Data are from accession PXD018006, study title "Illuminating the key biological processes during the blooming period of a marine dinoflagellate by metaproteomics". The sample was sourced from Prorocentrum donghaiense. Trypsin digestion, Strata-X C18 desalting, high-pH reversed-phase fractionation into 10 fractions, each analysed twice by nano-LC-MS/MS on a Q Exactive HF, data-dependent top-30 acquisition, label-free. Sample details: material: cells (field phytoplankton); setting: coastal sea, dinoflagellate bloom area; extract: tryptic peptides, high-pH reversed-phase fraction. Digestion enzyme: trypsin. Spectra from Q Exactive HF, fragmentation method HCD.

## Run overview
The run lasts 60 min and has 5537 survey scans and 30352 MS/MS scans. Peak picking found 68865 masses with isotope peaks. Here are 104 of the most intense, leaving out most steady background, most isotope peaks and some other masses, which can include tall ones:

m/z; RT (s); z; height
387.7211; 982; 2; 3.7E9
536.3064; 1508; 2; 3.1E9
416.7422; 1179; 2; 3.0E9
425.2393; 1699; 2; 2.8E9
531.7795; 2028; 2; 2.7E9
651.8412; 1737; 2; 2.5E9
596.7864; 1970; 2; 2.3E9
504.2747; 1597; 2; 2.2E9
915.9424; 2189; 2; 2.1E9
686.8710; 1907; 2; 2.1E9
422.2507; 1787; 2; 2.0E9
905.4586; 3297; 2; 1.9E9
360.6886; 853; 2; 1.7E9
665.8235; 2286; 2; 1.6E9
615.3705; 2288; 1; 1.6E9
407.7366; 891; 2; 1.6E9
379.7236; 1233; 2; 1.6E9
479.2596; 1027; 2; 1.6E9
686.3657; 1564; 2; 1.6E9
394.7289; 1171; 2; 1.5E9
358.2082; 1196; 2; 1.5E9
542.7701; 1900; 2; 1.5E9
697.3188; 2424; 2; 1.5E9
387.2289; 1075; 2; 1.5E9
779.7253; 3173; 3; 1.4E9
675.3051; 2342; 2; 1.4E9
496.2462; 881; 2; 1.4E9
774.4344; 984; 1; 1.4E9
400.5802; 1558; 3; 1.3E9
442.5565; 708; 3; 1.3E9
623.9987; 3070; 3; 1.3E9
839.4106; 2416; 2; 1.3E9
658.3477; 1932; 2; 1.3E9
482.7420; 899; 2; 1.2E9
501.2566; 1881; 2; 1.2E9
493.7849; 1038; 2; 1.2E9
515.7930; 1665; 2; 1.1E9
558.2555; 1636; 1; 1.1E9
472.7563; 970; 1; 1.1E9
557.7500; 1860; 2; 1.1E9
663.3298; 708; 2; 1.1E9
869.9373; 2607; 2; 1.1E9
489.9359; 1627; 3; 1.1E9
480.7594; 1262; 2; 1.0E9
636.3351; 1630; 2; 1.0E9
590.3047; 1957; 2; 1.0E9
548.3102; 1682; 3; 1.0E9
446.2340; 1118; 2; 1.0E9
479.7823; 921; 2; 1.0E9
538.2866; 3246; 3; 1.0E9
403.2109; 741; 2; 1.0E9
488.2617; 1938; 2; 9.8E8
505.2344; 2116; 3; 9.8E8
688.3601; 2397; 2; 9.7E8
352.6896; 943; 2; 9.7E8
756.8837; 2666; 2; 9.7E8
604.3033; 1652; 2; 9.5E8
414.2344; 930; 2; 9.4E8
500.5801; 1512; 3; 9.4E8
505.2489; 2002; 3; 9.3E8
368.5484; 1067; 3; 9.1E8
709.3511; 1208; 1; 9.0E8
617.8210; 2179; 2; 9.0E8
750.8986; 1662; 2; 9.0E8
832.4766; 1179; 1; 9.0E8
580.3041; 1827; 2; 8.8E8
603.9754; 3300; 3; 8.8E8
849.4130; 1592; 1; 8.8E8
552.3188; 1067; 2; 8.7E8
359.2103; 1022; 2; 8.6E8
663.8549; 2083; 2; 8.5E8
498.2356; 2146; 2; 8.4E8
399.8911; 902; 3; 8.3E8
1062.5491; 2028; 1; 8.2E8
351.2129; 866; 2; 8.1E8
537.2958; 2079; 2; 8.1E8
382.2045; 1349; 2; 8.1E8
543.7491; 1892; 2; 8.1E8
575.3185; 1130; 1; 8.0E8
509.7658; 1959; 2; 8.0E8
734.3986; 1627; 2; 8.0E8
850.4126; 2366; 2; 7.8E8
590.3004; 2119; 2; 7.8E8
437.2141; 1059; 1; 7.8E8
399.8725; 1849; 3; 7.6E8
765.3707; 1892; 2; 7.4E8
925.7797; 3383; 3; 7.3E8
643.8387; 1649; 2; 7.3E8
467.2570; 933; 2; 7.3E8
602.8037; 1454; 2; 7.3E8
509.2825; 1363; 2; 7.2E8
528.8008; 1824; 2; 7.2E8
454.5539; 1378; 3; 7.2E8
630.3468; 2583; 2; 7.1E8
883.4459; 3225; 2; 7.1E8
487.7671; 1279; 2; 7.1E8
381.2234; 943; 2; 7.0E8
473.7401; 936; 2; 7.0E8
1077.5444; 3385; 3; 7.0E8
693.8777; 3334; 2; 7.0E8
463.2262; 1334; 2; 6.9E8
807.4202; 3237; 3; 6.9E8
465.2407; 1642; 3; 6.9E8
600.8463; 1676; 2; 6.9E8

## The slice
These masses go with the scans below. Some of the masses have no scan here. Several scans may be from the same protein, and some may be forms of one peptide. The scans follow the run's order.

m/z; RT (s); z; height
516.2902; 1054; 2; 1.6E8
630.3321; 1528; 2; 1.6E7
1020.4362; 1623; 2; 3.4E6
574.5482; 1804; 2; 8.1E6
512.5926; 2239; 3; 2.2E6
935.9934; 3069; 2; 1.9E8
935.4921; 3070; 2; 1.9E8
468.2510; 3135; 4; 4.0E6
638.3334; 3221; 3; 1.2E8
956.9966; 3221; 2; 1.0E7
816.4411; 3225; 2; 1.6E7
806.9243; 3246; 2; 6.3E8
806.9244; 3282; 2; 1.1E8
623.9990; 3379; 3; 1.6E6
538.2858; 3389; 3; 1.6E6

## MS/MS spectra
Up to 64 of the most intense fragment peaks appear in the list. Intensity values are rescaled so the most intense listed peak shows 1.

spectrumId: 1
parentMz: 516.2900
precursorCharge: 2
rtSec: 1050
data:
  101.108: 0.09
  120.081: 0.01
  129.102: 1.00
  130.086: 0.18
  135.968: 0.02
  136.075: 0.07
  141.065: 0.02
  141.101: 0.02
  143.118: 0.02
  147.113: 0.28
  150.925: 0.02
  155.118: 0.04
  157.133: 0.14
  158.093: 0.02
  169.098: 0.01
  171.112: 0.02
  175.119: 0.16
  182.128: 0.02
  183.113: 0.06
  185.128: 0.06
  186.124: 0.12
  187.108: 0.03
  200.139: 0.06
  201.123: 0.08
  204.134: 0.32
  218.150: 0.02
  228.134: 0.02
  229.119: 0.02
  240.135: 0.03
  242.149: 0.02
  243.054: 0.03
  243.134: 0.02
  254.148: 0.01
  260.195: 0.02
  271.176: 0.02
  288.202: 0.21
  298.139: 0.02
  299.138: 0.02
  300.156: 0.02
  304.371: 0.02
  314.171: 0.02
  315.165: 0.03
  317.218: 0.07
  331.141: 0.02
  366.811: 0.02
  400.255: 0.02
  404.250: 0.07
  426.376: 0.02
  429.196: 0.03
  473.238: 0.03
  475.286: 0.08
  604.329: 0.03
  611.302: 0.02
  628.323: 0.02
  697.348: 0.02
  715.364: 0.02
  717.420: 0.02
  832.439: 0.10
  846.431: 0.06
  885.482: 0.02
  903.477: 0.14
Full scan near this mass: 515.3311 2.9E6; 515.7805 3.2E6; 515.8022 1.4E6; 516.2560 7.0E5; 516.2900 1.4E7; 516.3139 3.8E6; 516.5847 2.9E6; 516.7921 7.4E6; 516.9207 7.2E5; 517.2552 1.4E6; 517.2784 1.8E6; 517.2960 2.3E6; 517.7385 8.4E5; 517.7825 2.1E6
Interpreted peaks: nothing assigned
Putative IDs: unknown

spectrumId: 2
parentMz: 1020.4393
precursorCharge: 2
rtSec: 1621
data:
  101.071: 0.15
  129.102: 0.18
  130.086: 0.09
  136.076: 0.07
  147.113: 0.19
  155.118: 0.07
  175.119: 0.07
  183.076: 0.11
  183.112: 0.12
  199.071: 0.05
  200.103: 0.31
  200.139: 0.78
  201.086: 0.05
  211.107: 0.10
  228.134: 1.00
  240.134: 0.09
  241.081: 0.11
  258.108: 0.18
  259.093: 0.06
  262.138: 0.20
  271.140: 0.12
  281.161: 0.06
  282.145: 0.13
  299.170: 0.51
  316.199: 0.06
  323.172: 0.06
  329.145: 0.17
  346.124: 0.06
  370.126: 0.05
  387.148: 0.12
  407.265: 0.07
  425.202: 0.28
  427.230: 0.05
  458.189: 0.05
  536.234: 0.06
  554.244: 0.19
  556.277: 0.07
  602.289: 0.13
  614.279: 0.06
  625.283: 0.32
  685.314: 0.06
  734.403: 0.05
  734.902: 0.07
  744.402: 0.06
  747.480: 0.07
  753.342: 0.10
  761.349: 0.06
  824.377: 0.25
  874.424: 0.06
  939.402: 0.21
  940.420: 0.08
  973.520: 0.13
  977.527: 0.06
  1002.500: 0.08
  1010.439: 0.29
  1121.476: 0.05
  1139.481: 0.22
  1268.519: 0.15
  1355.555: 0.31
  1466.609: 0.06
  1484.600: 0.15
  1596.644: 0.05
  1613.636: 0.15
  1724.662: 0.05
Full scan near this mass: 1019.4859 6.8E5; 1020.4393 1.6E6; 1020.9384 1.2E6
Interpreted peaks: immonium Q (101.071), y1-H2O (129.102), y1-NH3 (130.086), immonium Y (136.076), y1 (147.113), int EA-H2O (183.076), int AQ (200.103), a2 (200.139), int EA (201.086), b2-NH3 (211.107), b2 (228.134), int EE-H2O (241.081), int QE (258.108), int EE (259.093), y2 (262.138), int AQA (271.140), b3-H2O (281.161), b3-NH3 (282.145), b3 (299.170), int AQE (329.145), int EES (346.124), int QEE (387.148), y3 (425.202), b4 (427.230), int AQEE (458.189), y4-H2O (536.234), y4 (554.244), y5 (625.283), b6 (685.314), y6 (753.342), y7 (824.377), y8 (939.402), y9 (1010.439), y10-H2O (1121.476), y10 (1139.481), y11 (1268.519), y12 (1355.555), y13 (1484.600), y14 (1613.636), y15-NH3 (1724.662)
Putative IDs:
1) NLAQEESEEADAQAEYDK, confident, 99%
From: a variant or close relative of Uncharacterized protein (PCOR1329_LOCUS79703, A0ABN9XTJ8, Prorocentrum cordatum)

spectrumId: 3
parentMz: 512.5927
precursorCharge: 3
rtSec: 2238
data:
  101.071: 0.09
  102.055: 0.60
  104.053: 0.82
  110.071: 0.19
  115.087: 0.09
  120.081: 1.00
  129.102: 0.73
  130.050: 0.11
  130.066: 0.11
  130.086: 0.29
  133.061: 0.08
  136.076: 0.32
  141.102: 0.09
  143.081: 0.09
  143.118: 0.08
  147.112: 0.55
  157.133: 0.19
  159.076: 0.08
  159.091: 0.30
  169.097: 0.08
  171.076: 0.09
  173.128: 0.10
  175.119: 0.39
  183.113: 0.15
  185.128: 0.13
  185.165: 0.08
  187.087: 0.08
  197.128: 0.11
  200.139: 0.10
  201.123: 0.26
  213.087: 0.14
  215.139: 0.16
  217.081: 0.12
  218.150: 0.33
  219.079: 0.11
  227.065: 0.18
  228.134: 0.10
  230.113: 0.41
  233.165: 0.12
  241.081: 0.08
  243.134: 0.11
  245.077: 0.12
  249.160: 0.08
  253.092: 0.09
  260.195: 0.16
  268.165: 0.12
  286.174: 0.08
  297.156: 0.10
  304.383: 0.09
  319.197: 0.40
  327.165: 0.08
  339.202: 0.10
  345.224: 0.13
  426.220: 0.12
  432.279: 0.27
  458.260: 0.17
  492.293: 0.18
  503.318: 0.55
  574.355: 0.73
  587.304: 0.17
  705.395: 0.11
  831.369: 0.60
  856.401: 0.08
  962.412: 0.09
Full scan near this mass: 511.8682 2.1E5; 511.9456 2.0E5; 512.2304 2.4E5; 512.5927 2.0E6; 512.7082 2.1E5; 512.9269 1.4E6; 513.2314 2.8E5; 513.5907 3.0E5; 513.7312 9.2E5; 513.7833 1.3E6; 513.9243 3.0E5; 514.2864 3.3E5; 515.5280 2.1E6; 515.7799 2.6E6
Interpreted peaks: immonium E (102.055), immonium M (104.053), y1-H2O (129.102), y1-NH3 (130.086), y1 (147.112), y2-H2O (200.139), y2-NH3 (201.123), y2 (218.150), int ALT-H2O (268.165), int ALT (286.174), y3 (319.197), b3-H2O (327.165), y4 (432.279), b4 (458.260), y5 (503.318), y6 (574.355), b5 (587.304), y7 (705.395), b7 (831.369), b8 (962.412)
Putative IDs:
1) KSELEEDMAALTAK, confident, 99%
From: a variant or close relative of Uncharacterized protein (PCOR1329_LOCUS79703, A0ABN9XTJ8, Prorocentrum cordatum)

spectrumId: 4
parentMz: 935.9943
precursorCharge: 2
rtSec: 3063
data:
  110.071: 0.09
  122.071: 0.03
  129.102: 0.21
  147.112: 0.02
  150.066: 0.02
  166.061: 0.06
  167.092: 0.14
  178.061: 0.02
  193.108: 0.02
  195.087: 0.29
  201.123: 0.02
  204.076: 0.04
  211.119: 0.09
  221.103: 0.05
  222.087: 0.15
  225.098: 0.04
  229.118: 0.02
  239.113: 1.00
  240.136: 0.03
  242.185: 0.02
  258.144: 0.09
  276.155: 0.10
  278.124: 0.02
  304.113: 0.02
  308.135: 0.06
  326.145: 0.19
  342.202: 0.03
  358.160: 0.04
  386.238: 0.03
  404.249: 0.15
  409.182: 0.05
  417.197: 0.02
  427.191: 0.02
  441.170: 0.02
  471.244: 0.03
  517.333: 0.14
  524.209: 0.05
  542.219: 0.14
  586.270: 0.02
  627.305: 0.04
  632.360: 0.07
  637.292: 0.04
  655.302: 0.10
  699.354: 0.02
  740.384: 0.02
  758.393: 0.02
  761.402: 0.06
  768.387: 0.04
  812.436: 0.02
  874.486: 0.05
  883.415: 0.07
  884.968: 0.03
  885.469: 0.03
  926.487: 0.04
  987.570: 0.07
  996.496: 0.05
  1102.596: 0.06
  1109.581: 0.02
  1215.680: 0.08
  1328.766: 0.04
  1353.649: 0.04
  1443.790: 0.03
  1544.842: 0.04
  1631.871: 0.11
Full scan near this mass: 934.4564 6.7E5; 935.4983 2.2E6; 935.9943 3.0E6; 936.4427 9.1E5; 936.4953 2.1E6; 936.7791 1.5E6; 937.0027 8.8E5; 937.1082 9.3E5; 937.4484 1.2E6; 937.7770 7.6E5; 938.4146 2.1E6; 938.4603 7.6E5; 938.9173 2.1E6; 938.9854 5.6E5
Interpreted peaks: immonium H (110.071), y1-H2O (129.102), y1 (147.112), int DI-CO (201.123), a2 (211.119), b2-H2O (221.103), int HS (225.098), int DI (229.118), b2 (239.113), int LK (242.185), y2-H2O (258.144), y2 (276.155), int STD (304.113), b3-H2O (308.135), b3 (326.145), int DIL (342.202), int LED (358.160), y3-H2O (386.238), y3 (404.249), b4-H2O (409.182), int STDI (417.197), b4 (427.191), int HSTD (441.170), int DLLE (471.244), y4 (517.333), b5-H2O (524.209), b5 (542.219), a6 (627.305), y5 (632.360), b6-H2O (637.292), b6 (655.302), y6 (761.402), b7 (768.387), y7 (874.486), b8 (883.415), y15++ (884.968), y15++ M+1 (885.469), prec-H2O++ (926.487), y8 (987.570), b9 (996.496), y9 (1102.596), b10 (1109.581), y10 (1215.680), y11 (1328.766), b12 (1353.649), y12 (1443.790), y13 (1544.842), y14 (1631.871)
Putative IDs:
1) THSTDILDLLEDLKEK as its M+1 isotope, tentative, 50%
2) THSTDILDLLEDIKEK as its M+1 isotope, tentative, 50%
Leucine and isoleucine cannot be told apart here.
From: Uncharacterized protein (PCOR1329_LOCUS79703, A0ABN9XTJ8, Prorocentrum cordatum)

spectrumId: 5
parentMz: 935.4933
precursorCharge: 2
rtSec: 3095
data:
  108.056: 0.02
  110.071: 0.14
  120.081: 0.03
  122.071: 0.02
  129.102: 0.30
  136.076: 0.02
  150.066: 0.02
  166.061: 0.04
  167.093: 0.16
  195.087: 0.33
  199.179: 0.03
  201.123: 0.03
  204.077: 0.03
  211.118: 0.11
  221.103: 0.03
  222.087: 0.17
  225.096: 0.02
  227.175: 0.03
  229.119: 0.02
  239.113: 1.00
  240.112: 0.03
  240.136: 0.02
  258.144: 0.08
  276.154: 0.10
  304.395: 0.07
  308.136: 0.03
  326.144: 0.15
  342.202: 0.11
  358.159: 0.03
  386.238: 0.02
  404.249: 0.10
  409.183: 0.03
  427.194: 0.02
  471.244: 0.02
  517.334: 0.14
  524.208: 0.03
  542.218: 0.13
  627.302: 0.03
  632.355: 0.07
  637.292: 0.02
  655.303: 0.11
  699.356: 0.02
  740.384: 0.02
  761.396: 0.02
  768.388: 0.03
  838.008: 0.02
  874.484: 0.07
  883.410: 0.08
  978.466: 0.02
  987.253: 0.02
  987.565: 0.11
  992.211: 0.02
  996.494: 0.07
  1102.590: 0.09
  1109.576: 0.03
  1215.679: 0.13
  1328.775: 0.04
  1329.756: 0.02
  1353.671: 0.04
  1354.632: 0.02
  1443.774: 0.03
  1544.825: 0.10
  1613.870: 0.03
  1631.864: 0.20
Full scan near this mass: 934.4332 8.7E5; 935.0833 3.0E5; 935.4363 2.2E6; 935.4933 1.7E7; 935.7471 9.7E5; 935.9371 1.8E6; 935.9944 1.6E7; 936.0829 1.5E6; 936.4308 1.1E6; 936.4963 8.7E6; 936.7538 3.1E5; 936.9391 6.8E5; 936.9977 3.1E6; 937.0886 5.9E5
Interpreted peaks: immonium H (110.071), y1-H2O (129.102), int IL-CO (199.179), int DI-CO (201.123), a2 (211.118), b2-H2O (221.103), int HS (225.096), int IL (227.175), int DI (229.119), b2 (239.113), y2-H2O (258.144), y2 (276.154), b3-H2O (308.136), b3 (326.144), int DIL (342.202), int LED (358.159), y3-H2O (386.238), y3 (404.249), b4-H2O (409.183), b4 (427.194), int DLLE (471.244), y4 (517.334), b5-H2O (524.208), b5 (542.218), a6 (627.302), y5 (632.355), b6-H2O (637.292), b6 (655.303), y6 (761.396), b7 (768.388), y7 (874.484), b8 (883.410), y8 (987.565), b9 (996.494), y9 (1102.590), b10 (1109.576), y10 (1215.679), y11 (1328.775), y12 (1443.774), y13 (1544.825), y14-H2O (1613.870), y14 (1631.864)
Putative IDs:
1) THSTDILDLLEDLKEK, tentative, 50%
2) THSTDILDLLEDIKEK, tentative, 50%
Leucine and isoleucine cannot be told apart here.
From: Uncharacterized protein (PCOR1329_LOCUS79703, A0ABN9XTJ8, Prorocentrum cordatum)

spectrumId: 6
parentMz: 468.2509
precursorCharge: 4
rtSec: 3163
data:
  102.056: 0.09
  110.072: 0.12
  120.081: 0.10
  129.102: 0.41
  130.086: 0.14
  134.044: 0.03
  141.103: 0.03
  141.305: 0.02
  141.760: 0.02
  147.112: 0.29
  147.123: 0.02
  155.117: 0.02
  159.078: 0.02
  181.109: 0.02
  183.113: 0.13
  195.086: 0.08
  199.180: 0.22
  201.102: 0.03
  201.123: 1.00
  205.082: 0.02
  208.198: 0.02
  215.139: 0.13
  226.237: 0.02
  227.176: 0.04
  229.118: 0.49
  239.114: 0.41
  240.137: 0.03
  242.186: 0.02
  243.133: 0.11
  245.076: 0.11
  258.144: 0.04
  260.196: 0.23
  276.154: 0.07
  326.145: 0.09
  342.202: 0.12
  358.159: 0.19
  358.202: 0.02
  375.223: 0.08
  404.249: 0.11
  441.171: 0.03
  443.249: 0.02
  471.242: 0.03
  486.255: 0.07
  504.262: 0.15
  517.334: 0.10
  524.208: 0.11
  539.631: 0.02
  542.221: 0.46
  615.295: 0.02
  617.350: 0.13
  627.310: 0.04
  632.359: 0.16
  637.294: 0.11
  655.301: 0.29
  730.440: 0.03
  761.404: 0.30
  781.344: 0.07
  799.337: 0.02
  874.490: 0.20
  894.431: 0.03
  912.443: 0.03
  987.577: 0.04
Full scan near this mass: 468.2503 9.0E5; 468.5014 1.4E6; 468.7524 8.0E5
Interpreted peaks: immonium E (102.056), immonium H (110.072), y1-H2O (129.102), y1-NH3 (130.086), y1 (147.112), int IL-CO (199.180), int DI-CO (201.123), int LE-CO (215.139), int IL (227.176), int DI (229.118), b2 (239.114), int LK (242.186), int LE (243.133), int ED (245.076), y2-H2O (258.144), y2 (276.154), b3 (326.145), int DIL (342.202), int LED (358.159), y3 (404.249), int HSTD (441.171), int TDIL (443.249), int DLLE (471.242), int EDLK (486.255), y4 (517.334), b5-H2O (524.208), b5 (542.221), a6 (627.310), y5 (632.359), b6-H2O (637.294), b6 (655.301), y6 (761.404), y7 (874.490), y8 (987.577)
Putative IDs:
1) THSTDILDLLEDLKEK, tentative, 50%
2) THSTDILDLLEDIKEK, tentative, 50%
Leucine and isoleucine cannot be told apart here.
From: Uncharacterized protein (PCOR1329_LOCUS79703, A0ABN9XTJ8, Prorocentrum cordatum)

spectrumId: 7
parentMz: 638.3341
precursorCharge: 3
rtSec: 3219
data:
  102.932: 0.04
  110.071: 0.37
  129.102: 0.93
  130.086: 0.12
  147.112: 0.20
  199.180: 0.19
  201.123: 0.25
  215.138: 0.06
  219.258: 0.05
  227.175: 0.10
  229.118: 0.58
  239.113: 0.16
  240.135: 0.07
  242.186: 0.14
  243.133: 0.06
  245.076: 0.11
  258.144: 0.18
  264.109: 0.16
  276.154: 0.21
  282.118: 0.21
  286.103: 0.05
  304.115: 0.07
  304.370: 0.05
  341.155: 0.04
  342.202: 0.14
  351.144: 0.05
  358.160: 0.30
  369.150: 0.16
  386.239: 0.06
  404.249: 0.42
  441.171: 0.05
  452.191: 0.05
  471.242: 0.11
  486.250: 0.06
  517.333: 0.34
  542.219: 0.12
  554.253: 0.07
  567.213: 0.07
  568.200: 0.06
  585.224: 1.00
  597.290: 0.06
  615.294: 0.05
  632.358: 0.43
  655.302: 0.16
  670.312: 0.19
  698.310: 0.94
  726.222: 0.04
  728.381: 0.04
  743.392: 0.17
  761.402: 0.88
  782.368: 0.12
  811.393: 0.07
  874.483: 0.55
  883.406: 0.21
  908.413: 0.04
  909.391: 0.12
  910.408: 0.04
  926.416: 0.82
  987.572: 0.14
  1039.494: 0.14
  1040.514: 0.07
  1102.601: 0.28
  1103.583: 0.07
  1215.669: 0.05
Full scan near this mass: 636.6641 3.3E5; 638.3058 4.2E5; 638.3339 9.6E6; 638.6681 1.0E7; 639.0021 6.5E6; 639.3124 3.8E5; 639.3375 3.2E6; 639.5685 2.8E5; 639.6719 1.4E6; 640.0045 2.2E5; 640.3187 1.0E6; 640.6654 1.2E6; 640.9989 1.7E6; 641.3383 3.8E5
Interpreted peaks: immonium H (110.071), y1-H2O (129.102), y1-NH3 (130.086), y1 (147.112), int IL-CO (199.180), int DI-CO (201.123), int LE-CO (215.138), int IL (227.175), int DI (229.118), int LK (242.186), int LE (243.133), int ED (245.076), y2-H2O (258.144), b2-H2O (264.109), y2 (276.154), b2 (282.118), int STD-H2O (286.103), int STD (304.115), a3 (341.155), int DIL (342.202), b3-H2O (351.144), int LED (358.160), b3 (369.150), y3-H2O (386.239), y3 (404.249), int HSTD (441.171), b4-H2O (452.191), int DLLE (471.242), int EDLK (486.250), y4 (517.333), b5-H2O (567.213), b5 (585.224), y5 (632.358), a6 (670.312), b6 (698.310), y6-H2O (743.392), y6 (761.402), b7 (811.393), y7 (874.483), b8-H2O (908.413), b8 (926.416), y8 (987.572), b9 (1039.494), y9 (1102.601), y10 (1215.669)
Putative IDs:
1) (+43.01)-THSTDILDLLEDLKEK, tentative, 45%
2) (+43.01)-THSTDILDLLEDIKEK, tentative, 45%
Leucine and isoleucine cannot be told apart here.
From: Uncharacterized protein (PCOR1329_LOCUS79703, A0ABN9XTJ8, Prorocentrum cordatum)

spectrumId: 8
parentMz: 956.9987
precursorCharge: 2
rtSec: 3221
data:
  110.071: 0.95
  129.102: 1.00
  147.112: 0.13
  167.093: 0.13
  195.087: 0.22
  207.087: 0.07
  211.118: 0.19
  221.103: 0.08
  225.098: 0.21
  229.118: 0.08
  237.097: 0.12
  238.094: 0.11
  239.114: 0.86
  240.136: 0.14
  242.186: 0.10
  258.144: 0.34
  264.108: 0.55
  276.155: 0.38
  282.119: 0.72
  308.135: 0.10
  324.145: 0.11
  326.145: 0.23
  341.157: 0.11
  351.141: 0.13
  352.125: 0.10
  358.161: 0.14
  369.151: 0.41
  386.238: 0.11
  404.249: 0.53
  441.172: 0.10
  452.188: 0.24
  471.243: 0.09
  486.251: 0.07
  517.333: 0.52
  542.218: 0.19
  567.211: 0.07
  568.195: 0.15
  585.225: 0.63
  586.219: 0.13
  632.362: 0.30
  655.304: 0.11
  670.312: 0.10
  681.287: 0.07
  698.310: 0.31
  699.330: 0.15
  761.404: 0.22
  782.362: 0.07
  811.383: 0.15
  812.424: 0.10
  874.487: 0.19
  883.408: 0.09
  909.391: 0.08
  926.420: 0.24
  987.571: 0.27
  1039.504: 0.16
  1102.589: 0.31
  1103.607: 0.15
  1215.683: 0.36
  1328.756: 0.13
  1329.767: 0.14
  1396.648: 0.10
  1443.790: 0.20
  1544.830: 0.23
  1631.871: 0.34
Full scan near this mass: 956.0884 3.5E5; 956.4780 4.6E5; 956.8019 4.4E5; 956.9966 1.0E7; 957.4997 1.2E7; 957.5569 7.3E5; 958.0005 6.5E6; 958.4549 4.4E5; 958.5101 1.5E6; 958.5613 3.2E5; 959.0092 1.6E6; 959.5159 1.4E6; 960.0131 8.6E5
Interpreted peaks: immonium H (110.071), y1-H2O (129.102), y1 (147.112), int HS-H2O (207.087), int HS (225.098), int DI (229.118), int LK (242.186), y2-H2O (258.144), b2-H2O (264.108), y2 (276.155), b2 (282.119), int HST-H2O (308.135), int HST (326.145), a3 (341.157), b3-H2O (351.141), int LED (358.161), b3 (369.151), y3-H2O (386.238), y3 (404.249), int HSTD (441.172), b4-H2O (452.188), int DLLE (471.243), int EDLK (486.251), y4 (517.333), b5-H2O (567.211), b5 (585.225), y5 (632.362), a6 (670.312), b6 (698.310), y6 (761.404), y7 (874.487), b8 (926.420), y8 (987.571), b9 (1039.504), y9 (1102.589), y10 (1215.683), y11 (1328.756), y11 M+1 (1329.767), b12 (1396.648), y12 (1443.790), y13 (1544.830), y14 (1631.871)
Putative IDs:
1) (+43.01)-THSTDILDLLEDLKEK, tentative, 45%
2) (+43.01)-THSTDILDLLEDIKEK, tentative, 45%
Leucine and isoleucine cannot be told apart here.
From: Uncharacterized protein (PCOR1329_LOCUS79703, A0ABN9XTJ8, Prorocentrum cordatum)

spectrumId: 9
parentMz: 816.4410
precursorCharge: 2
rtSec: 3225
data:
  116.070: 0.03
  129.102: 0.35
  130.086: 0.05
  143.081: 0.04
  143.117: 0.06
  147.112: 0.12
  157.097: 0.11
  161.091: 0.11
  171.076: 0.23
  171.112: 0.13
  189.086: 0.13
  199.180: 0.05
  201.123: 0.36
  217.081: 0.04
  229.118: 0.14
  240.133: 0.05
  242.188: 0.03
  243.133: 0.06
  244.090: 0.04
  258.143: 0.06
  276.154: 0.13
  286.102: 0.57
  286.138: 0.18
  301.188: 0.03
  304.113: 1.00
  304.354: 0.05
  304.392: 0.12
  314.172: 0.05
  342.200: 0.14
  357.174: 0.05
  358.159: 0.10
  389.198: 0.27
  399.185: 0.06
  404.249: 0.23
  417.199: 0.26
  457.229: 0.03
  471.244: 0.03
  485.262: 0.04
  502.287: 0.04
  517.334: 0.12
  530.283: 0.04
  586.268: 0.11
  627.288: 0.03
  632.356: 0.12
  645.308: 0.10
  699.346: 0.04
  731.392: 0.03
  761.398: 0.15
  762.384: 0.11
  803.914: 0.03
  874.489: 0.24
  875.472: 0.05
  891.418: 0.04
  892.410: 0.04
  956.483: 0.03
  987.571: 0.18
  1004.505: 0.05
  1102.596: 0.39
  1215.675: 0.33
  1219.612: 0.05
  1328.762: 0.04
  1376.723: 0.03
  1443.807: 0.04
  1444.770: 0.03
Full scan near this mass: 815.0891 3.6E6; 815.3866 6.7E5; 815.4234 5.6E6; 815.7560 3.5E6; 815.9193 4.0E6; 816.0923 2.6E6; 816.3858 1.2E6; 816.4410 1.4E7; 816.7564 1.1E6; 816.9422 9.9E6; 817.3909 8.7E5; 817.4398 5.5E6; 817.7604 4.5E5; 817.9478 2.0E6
Interpreted peaks: y1-H2O (129.102), y1-NH3 (130.086), y1 (147.112), a2 (161.091), b2-H2O (171.076), b2 (189.086), int DI-CO (201.123), int TD (217.081), int DI (229.118), int LK (242.188), int LE (243.133), y2-H2O (258.143), y2 (276.154), b3-H2O (286.102), b3 (304.113), int DIL (342.200), int LED (358.159), b4-H2O (399.185), y3 (404.249), b4 (417.199), int DILD (457.229), int DLLE (471.244), a5 (502.287), y4 (517.334), b5 (530.283), b6-H2O (627.288), y5 (632.356), b6 (645.308), y6 (761.398), y7 (874.489), y8 (987.571), y9 (1102.596), y10 (1215.675), y11 (1328.762), y12 (1443.807)
Putative IDs:
1) STDILDLLEDLKEK, tentative, 50%
2) STDILDLLEDIKEK, tentative, 50%
Leucine and isoleucine cannot be told apart here.
From: Uncharacterized protein (PCOR1329_LOCUS79703, A0ABN9XTJ8, Prorocentrum cordatum)

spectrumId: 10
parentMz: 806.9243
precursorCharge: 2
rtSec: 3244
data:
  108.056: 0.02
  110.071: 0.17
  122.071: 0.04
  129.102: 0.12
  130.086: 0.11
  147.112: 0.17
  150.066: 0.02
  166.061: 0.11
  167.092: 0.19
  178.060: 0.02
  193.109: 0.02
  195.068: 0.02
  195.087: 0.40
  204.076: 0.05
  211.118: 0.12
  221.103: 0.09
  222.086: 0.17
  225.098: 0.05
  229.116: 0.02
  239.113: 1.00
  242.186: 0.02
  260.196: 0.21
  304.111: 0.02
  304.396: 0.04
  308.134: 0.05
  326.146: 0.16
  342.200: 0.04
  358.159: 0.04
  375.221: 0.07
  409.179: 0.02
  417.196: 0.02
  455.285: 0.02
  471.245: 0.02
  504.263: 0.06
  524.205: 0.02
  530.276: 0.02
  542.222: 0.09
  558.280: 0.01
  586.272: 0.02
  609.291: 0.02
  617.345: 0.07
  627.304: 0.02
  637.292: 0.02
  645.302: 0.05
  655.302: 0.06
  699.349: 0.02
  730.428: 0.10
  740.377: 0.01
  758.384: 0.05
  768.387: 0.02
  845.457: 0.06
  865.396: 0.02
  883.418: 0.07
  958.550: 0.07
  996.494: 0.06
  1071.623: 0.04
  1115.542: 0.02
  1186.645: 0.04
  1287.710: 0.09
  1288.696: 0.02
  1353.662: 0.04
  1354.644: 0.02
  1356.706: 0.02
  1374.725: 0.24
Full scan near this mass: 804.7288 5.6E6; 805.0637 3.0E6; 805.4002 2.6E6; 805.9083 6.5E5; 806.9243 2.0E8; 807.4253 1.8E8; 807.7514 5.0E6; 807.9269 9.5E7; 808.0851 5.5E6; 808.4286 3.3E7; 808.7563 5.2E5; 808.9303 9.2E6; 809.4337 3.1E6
Interpreted peaks: immonium H (110.071), y1-H2O (129.102), y1-NH3 (130.086), y1 (147.112), a2 (211.118), b2-H2O (221.103), int HS (225.098), int DI (229.116), b2 (239.113), y2-H2O (242.186), y2 (260.196), int STD (304.111), b3-H2O (308.134), b3 (326.146), int DIL (342.200), int LED (358.159), y3 (375.221), b4-H2O (409.179), int STDI (417.196), int ILDL (455.285), int DLLE (471.245), y4 (504.263), b5-H2O (524.205), b5 (542.222), y5 (617.345), a6 (627.304), b6-H2O (637.292), b6 (655.302), y6 (730.428), b7 (768.387), y7 (845.457), b8-H2O (865.396), b8 (883.418), y8 (958.550), b9 (996.494), y9 (1071.623), y10 (1186.645), y11 (1287.710), b12 (1353.662), y12-H2O (1356.706), y12 (1374.725)
Putative IDs:
1) THSTDILDLLEDLK, tentative, 50%
2) THSTDILDLLEDIK, tentative, 50%
Leucine and isoleucine cannot be told apart here.
From: Uncharacterized protein (PCOR1329_LOCUS79703, A0ABN9XTJ8, Prorocentrum cordatum)

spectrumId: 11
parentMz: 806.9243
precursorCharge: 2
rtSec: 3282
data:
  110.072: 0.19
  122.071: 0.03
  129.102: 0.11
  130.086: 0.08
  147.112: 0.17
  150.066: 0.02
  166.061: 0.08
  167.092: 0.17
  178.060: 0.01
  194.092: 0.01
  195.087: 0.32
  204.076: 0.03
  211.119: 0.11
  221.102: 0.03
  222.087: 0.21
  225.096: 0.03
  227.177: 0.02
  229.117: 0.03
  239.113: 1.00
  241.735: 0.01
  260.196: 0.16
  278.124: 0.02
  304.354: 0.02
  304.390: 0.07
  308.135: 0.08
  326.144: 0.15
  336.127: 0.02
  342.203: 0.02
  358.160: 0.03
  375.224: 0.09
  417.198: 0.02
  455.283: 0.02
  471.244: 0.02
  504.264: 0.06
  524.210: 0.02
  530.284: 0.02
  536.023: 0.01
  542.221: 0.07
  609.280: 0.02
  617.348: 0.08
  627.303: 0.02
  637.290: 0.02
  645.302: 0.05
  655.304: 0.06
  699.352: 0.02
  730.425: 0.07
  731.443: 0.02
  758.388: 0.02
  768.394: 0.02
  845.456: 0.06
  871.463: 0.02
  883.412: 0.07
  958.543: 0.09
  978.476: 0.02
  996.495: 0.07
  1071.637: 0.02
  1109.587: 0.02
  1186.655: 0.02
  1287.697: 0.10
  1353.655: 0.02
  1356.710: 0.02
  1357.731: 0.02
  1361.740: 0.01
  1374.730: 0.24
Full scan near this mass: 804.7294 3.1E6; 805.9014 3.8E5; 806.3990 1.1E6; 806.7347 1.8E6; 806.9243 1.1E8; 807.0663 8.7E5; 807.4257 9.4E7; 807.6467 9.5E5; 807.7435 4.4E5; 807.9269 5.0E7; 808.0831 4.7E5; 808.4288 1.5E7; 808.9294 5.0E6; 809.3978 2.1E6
Interpreted peaks: immonium H (110.072), y1-H2O (129.102), y1-NH3 (130.086), y1 (147.112), a2 (211.119), b2-H2O (221.102), int HS (225.096), int IL (227.177), int DI (229.117), b2 (239.113), y2 (260.196), b3-H2O (308.135), b3 (326.144), int DIL (342.203), int LED (358.160), y3 (375.224), int STDI (417.198), int ILDL (455.283), int DLLE (471.244), y4 (504.264), b5-H2O (524.210), b5 (542.221), y5 (617.348), b6-H2O (637.290), b6 (655.304), y6 (730.425), b7 (768.394), y7 (845.456), b8 (883.412), y8 (958.543), b9-H2O (978.476), b9 (996.495), y9 (1071.637), b10 (1109.587), y10 (1186.655), y11 (1287.697), b12 (1353.655), y12-H2O (1356.710), y12 (1374.730)
Putative IDs:
1) THSTDILDLLEDLK, tentative, 50%
2) THSTDILDLLEDIK, tentative, 50%
Leucine and isoleucine cannot be told apart here.
From: Uncharacterized protein (PCOR1329_LOCUS79703, A0ABN9XTJ8, Prorocentrum cordatum)

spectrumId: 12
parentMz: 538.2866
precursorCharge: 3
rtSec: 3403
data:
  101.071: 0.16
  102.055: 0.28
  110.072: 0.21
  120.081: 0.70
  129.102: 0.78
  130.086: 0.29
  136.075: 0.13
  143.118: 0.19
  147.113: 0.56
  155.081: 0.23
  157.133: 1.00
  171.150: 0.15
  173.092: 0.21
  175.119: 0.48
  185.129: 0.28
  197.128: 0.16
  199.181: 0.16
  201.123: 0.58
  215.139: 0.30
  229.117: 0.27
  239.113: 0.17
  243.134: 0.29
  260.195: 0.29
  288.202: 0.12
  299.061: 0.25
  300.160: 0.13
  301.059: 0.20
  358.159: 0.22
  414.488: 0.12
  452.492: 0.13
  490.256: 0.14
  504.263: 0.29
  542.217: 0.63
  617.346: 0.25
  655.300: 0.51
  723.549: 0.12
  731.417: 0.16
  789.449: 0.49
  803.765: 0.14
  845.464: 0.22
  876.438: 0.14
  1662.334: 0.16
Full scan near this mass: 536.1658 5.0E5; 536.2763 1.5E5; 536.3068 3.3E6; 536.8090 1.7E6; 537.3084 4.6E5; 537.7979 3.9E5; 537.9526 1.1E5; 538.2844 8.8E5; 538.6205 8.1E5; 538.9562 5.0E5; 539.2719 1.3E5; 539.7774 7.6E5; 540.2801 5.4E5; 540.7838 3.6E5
Interpreted peaks: immonium E (102.055), immonium H (110.072), y1-H2O (129.102), y1-NH3 (130.086), y1 (147.113), b2 (239.113), y2 (260.195), int LED (358.159), y4 (504.263), b5 (542.217), y5 (617.346), b6 (655.300), y7 (845.464)
Putative IDs:
1) THSTDILDLLEDLK, tentative, 50%
2) THSTDILDLLEDIK, tentative, 50%
Leucine and isoleucine cannot be told apart here.
From: Uncharacterized protein (PCOR1329_LOCUS79703, A0ABN9XTJ8, Prorocentrum cordatum)

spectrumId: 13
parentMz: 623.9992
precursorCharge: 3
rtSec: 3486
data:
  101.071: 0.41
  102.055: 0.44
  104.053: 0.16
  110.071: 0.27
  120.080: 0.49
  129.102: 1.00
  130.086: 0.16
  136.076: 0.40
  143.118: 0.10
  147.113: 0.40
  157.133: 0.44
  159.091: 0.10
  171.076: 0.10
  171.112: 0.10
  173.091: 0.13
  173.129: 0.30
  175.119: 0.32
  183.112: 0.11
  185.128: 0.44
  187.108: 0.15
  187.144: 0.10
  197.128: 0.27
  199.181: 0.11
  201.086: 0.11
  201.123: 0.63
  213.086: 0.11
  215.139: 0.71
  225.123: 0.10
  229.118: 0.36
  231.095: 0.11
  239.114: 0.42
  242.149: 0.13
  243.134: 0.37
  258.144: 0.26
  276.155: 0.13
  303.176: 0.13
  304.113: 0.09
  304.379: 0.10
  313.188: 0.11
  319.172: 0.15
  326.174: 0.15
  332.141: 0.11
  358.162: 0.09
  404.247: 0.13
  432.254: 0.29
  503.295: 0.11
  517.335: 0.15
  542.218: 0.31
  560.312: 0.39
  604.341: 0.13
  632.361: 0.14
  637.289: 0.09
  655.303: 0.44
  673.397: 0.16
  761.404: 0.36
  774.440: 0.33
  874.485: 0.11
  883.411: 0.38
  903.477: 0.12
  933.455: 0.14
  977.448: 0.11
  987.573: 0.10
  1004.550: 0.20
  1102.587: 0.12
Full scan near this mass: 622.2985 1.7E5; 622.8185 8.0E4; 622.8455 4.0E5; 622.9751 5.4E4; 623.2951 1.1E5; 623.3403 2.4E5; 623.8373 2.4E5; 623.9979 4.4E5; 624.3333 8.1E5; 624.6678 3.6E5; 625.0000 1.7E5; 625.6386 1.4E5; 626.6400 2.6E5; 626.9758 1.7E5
Interpreted peaks: immonium E (102.055), immonium H (110.071), y1-H2O (129.102), y1-NH3 (130.086), y1 (147.113), b2 (239.114), y2-H2O (258.144), y2 (276.155), int STD (304.113), int LED (358.162), y3 (404.247), y4 (517.335), b5 (542.218), y5 (632.361), b6-H2O (637.289), b6 (655.303), y6 (761.404), y7 (874.485), b8 (883.411), y8 (987.573), y9 (1102.587)
Putative IDs:
1) THSTDILDLLEDLKEK, tentative, 50%
2) THSTDILDLLEDIKEK, tentative, 50%
Leucine and isoleucine cannot be told apart here.
From: Uncharacterized protein (PCOR1329_LOCUS79703, A0ABN9XTJ8, Prorocentrum cordatum)

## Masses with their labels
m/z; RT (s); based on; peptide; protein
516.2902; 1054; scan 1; unlabelled; -
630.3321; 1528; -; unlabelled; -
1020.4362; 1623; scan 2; NLAQEESEEADAQAEYDK; a variant or close relative of Uncharacterized protein (A0ABN9XTJ8)
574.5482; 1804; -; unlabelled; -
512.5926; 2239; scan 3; KSELEEDMAALTAK; a variant or close relative of Uncharacterized protein (A0ABN9XTJ8)
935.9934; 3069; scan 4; THSTDILDLLEDLKEK as its M+1 isotope (I or L uncertain); Uncharacterized protein (A0ABN9XTJ8)
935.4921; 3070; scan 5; THSTDILDLLEDLKEK (I or L uncertain); Uncharacterized protein (A0ABN9XTJ8)
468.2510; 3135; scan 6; THSTDILDLLEDLKEK (I or L uncertain); Uncharacterized protein (A0ABN9XTJ8)
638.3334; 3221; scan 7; (+43.01)-THSTDILDLLEDLKEK (I or L uncertain); Uncharacterized protein (A0ABN9XTJ8)
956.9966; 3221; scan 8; (+43.01)-THSTDILDLLEDLKEK (I or L uncertain); Uncharacterized protein (A0ABN9XTJ8)
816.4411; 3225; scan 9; STDILDLLEDLKEK (I or L uncertain); Uncharacterized protein (A0ABN9XTJ8)
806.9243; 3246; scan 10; THSTDILDLLEDLK (I or L uncertain); Uncharacterized protein (A0ABN9XTJ8)
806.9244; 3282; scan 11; THSTDILDLLEDLK (I or L uncertain); Uncharacterized protein (A0ABN9XTJ8)
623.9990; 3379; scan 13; THSTDILDLLEDLKEK (I or L uncertain); Uncharacterized protein (A0ABN9XTJ8)
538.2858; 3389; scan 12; THSTDILDLLEDLK (I or L uncertain); Uncharacterized protein (A0ABN9XTJ8)

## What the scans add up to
- Scans 2, 3, 4, 5, 6, 7, 8, 9, 10, 11, 12 and 13: 5 peptides of Uncharacterized protein (PCOR1329_LOCUS79703, A0ABN9XTJ8, Prorocentrum cordatum) or of its close relatives.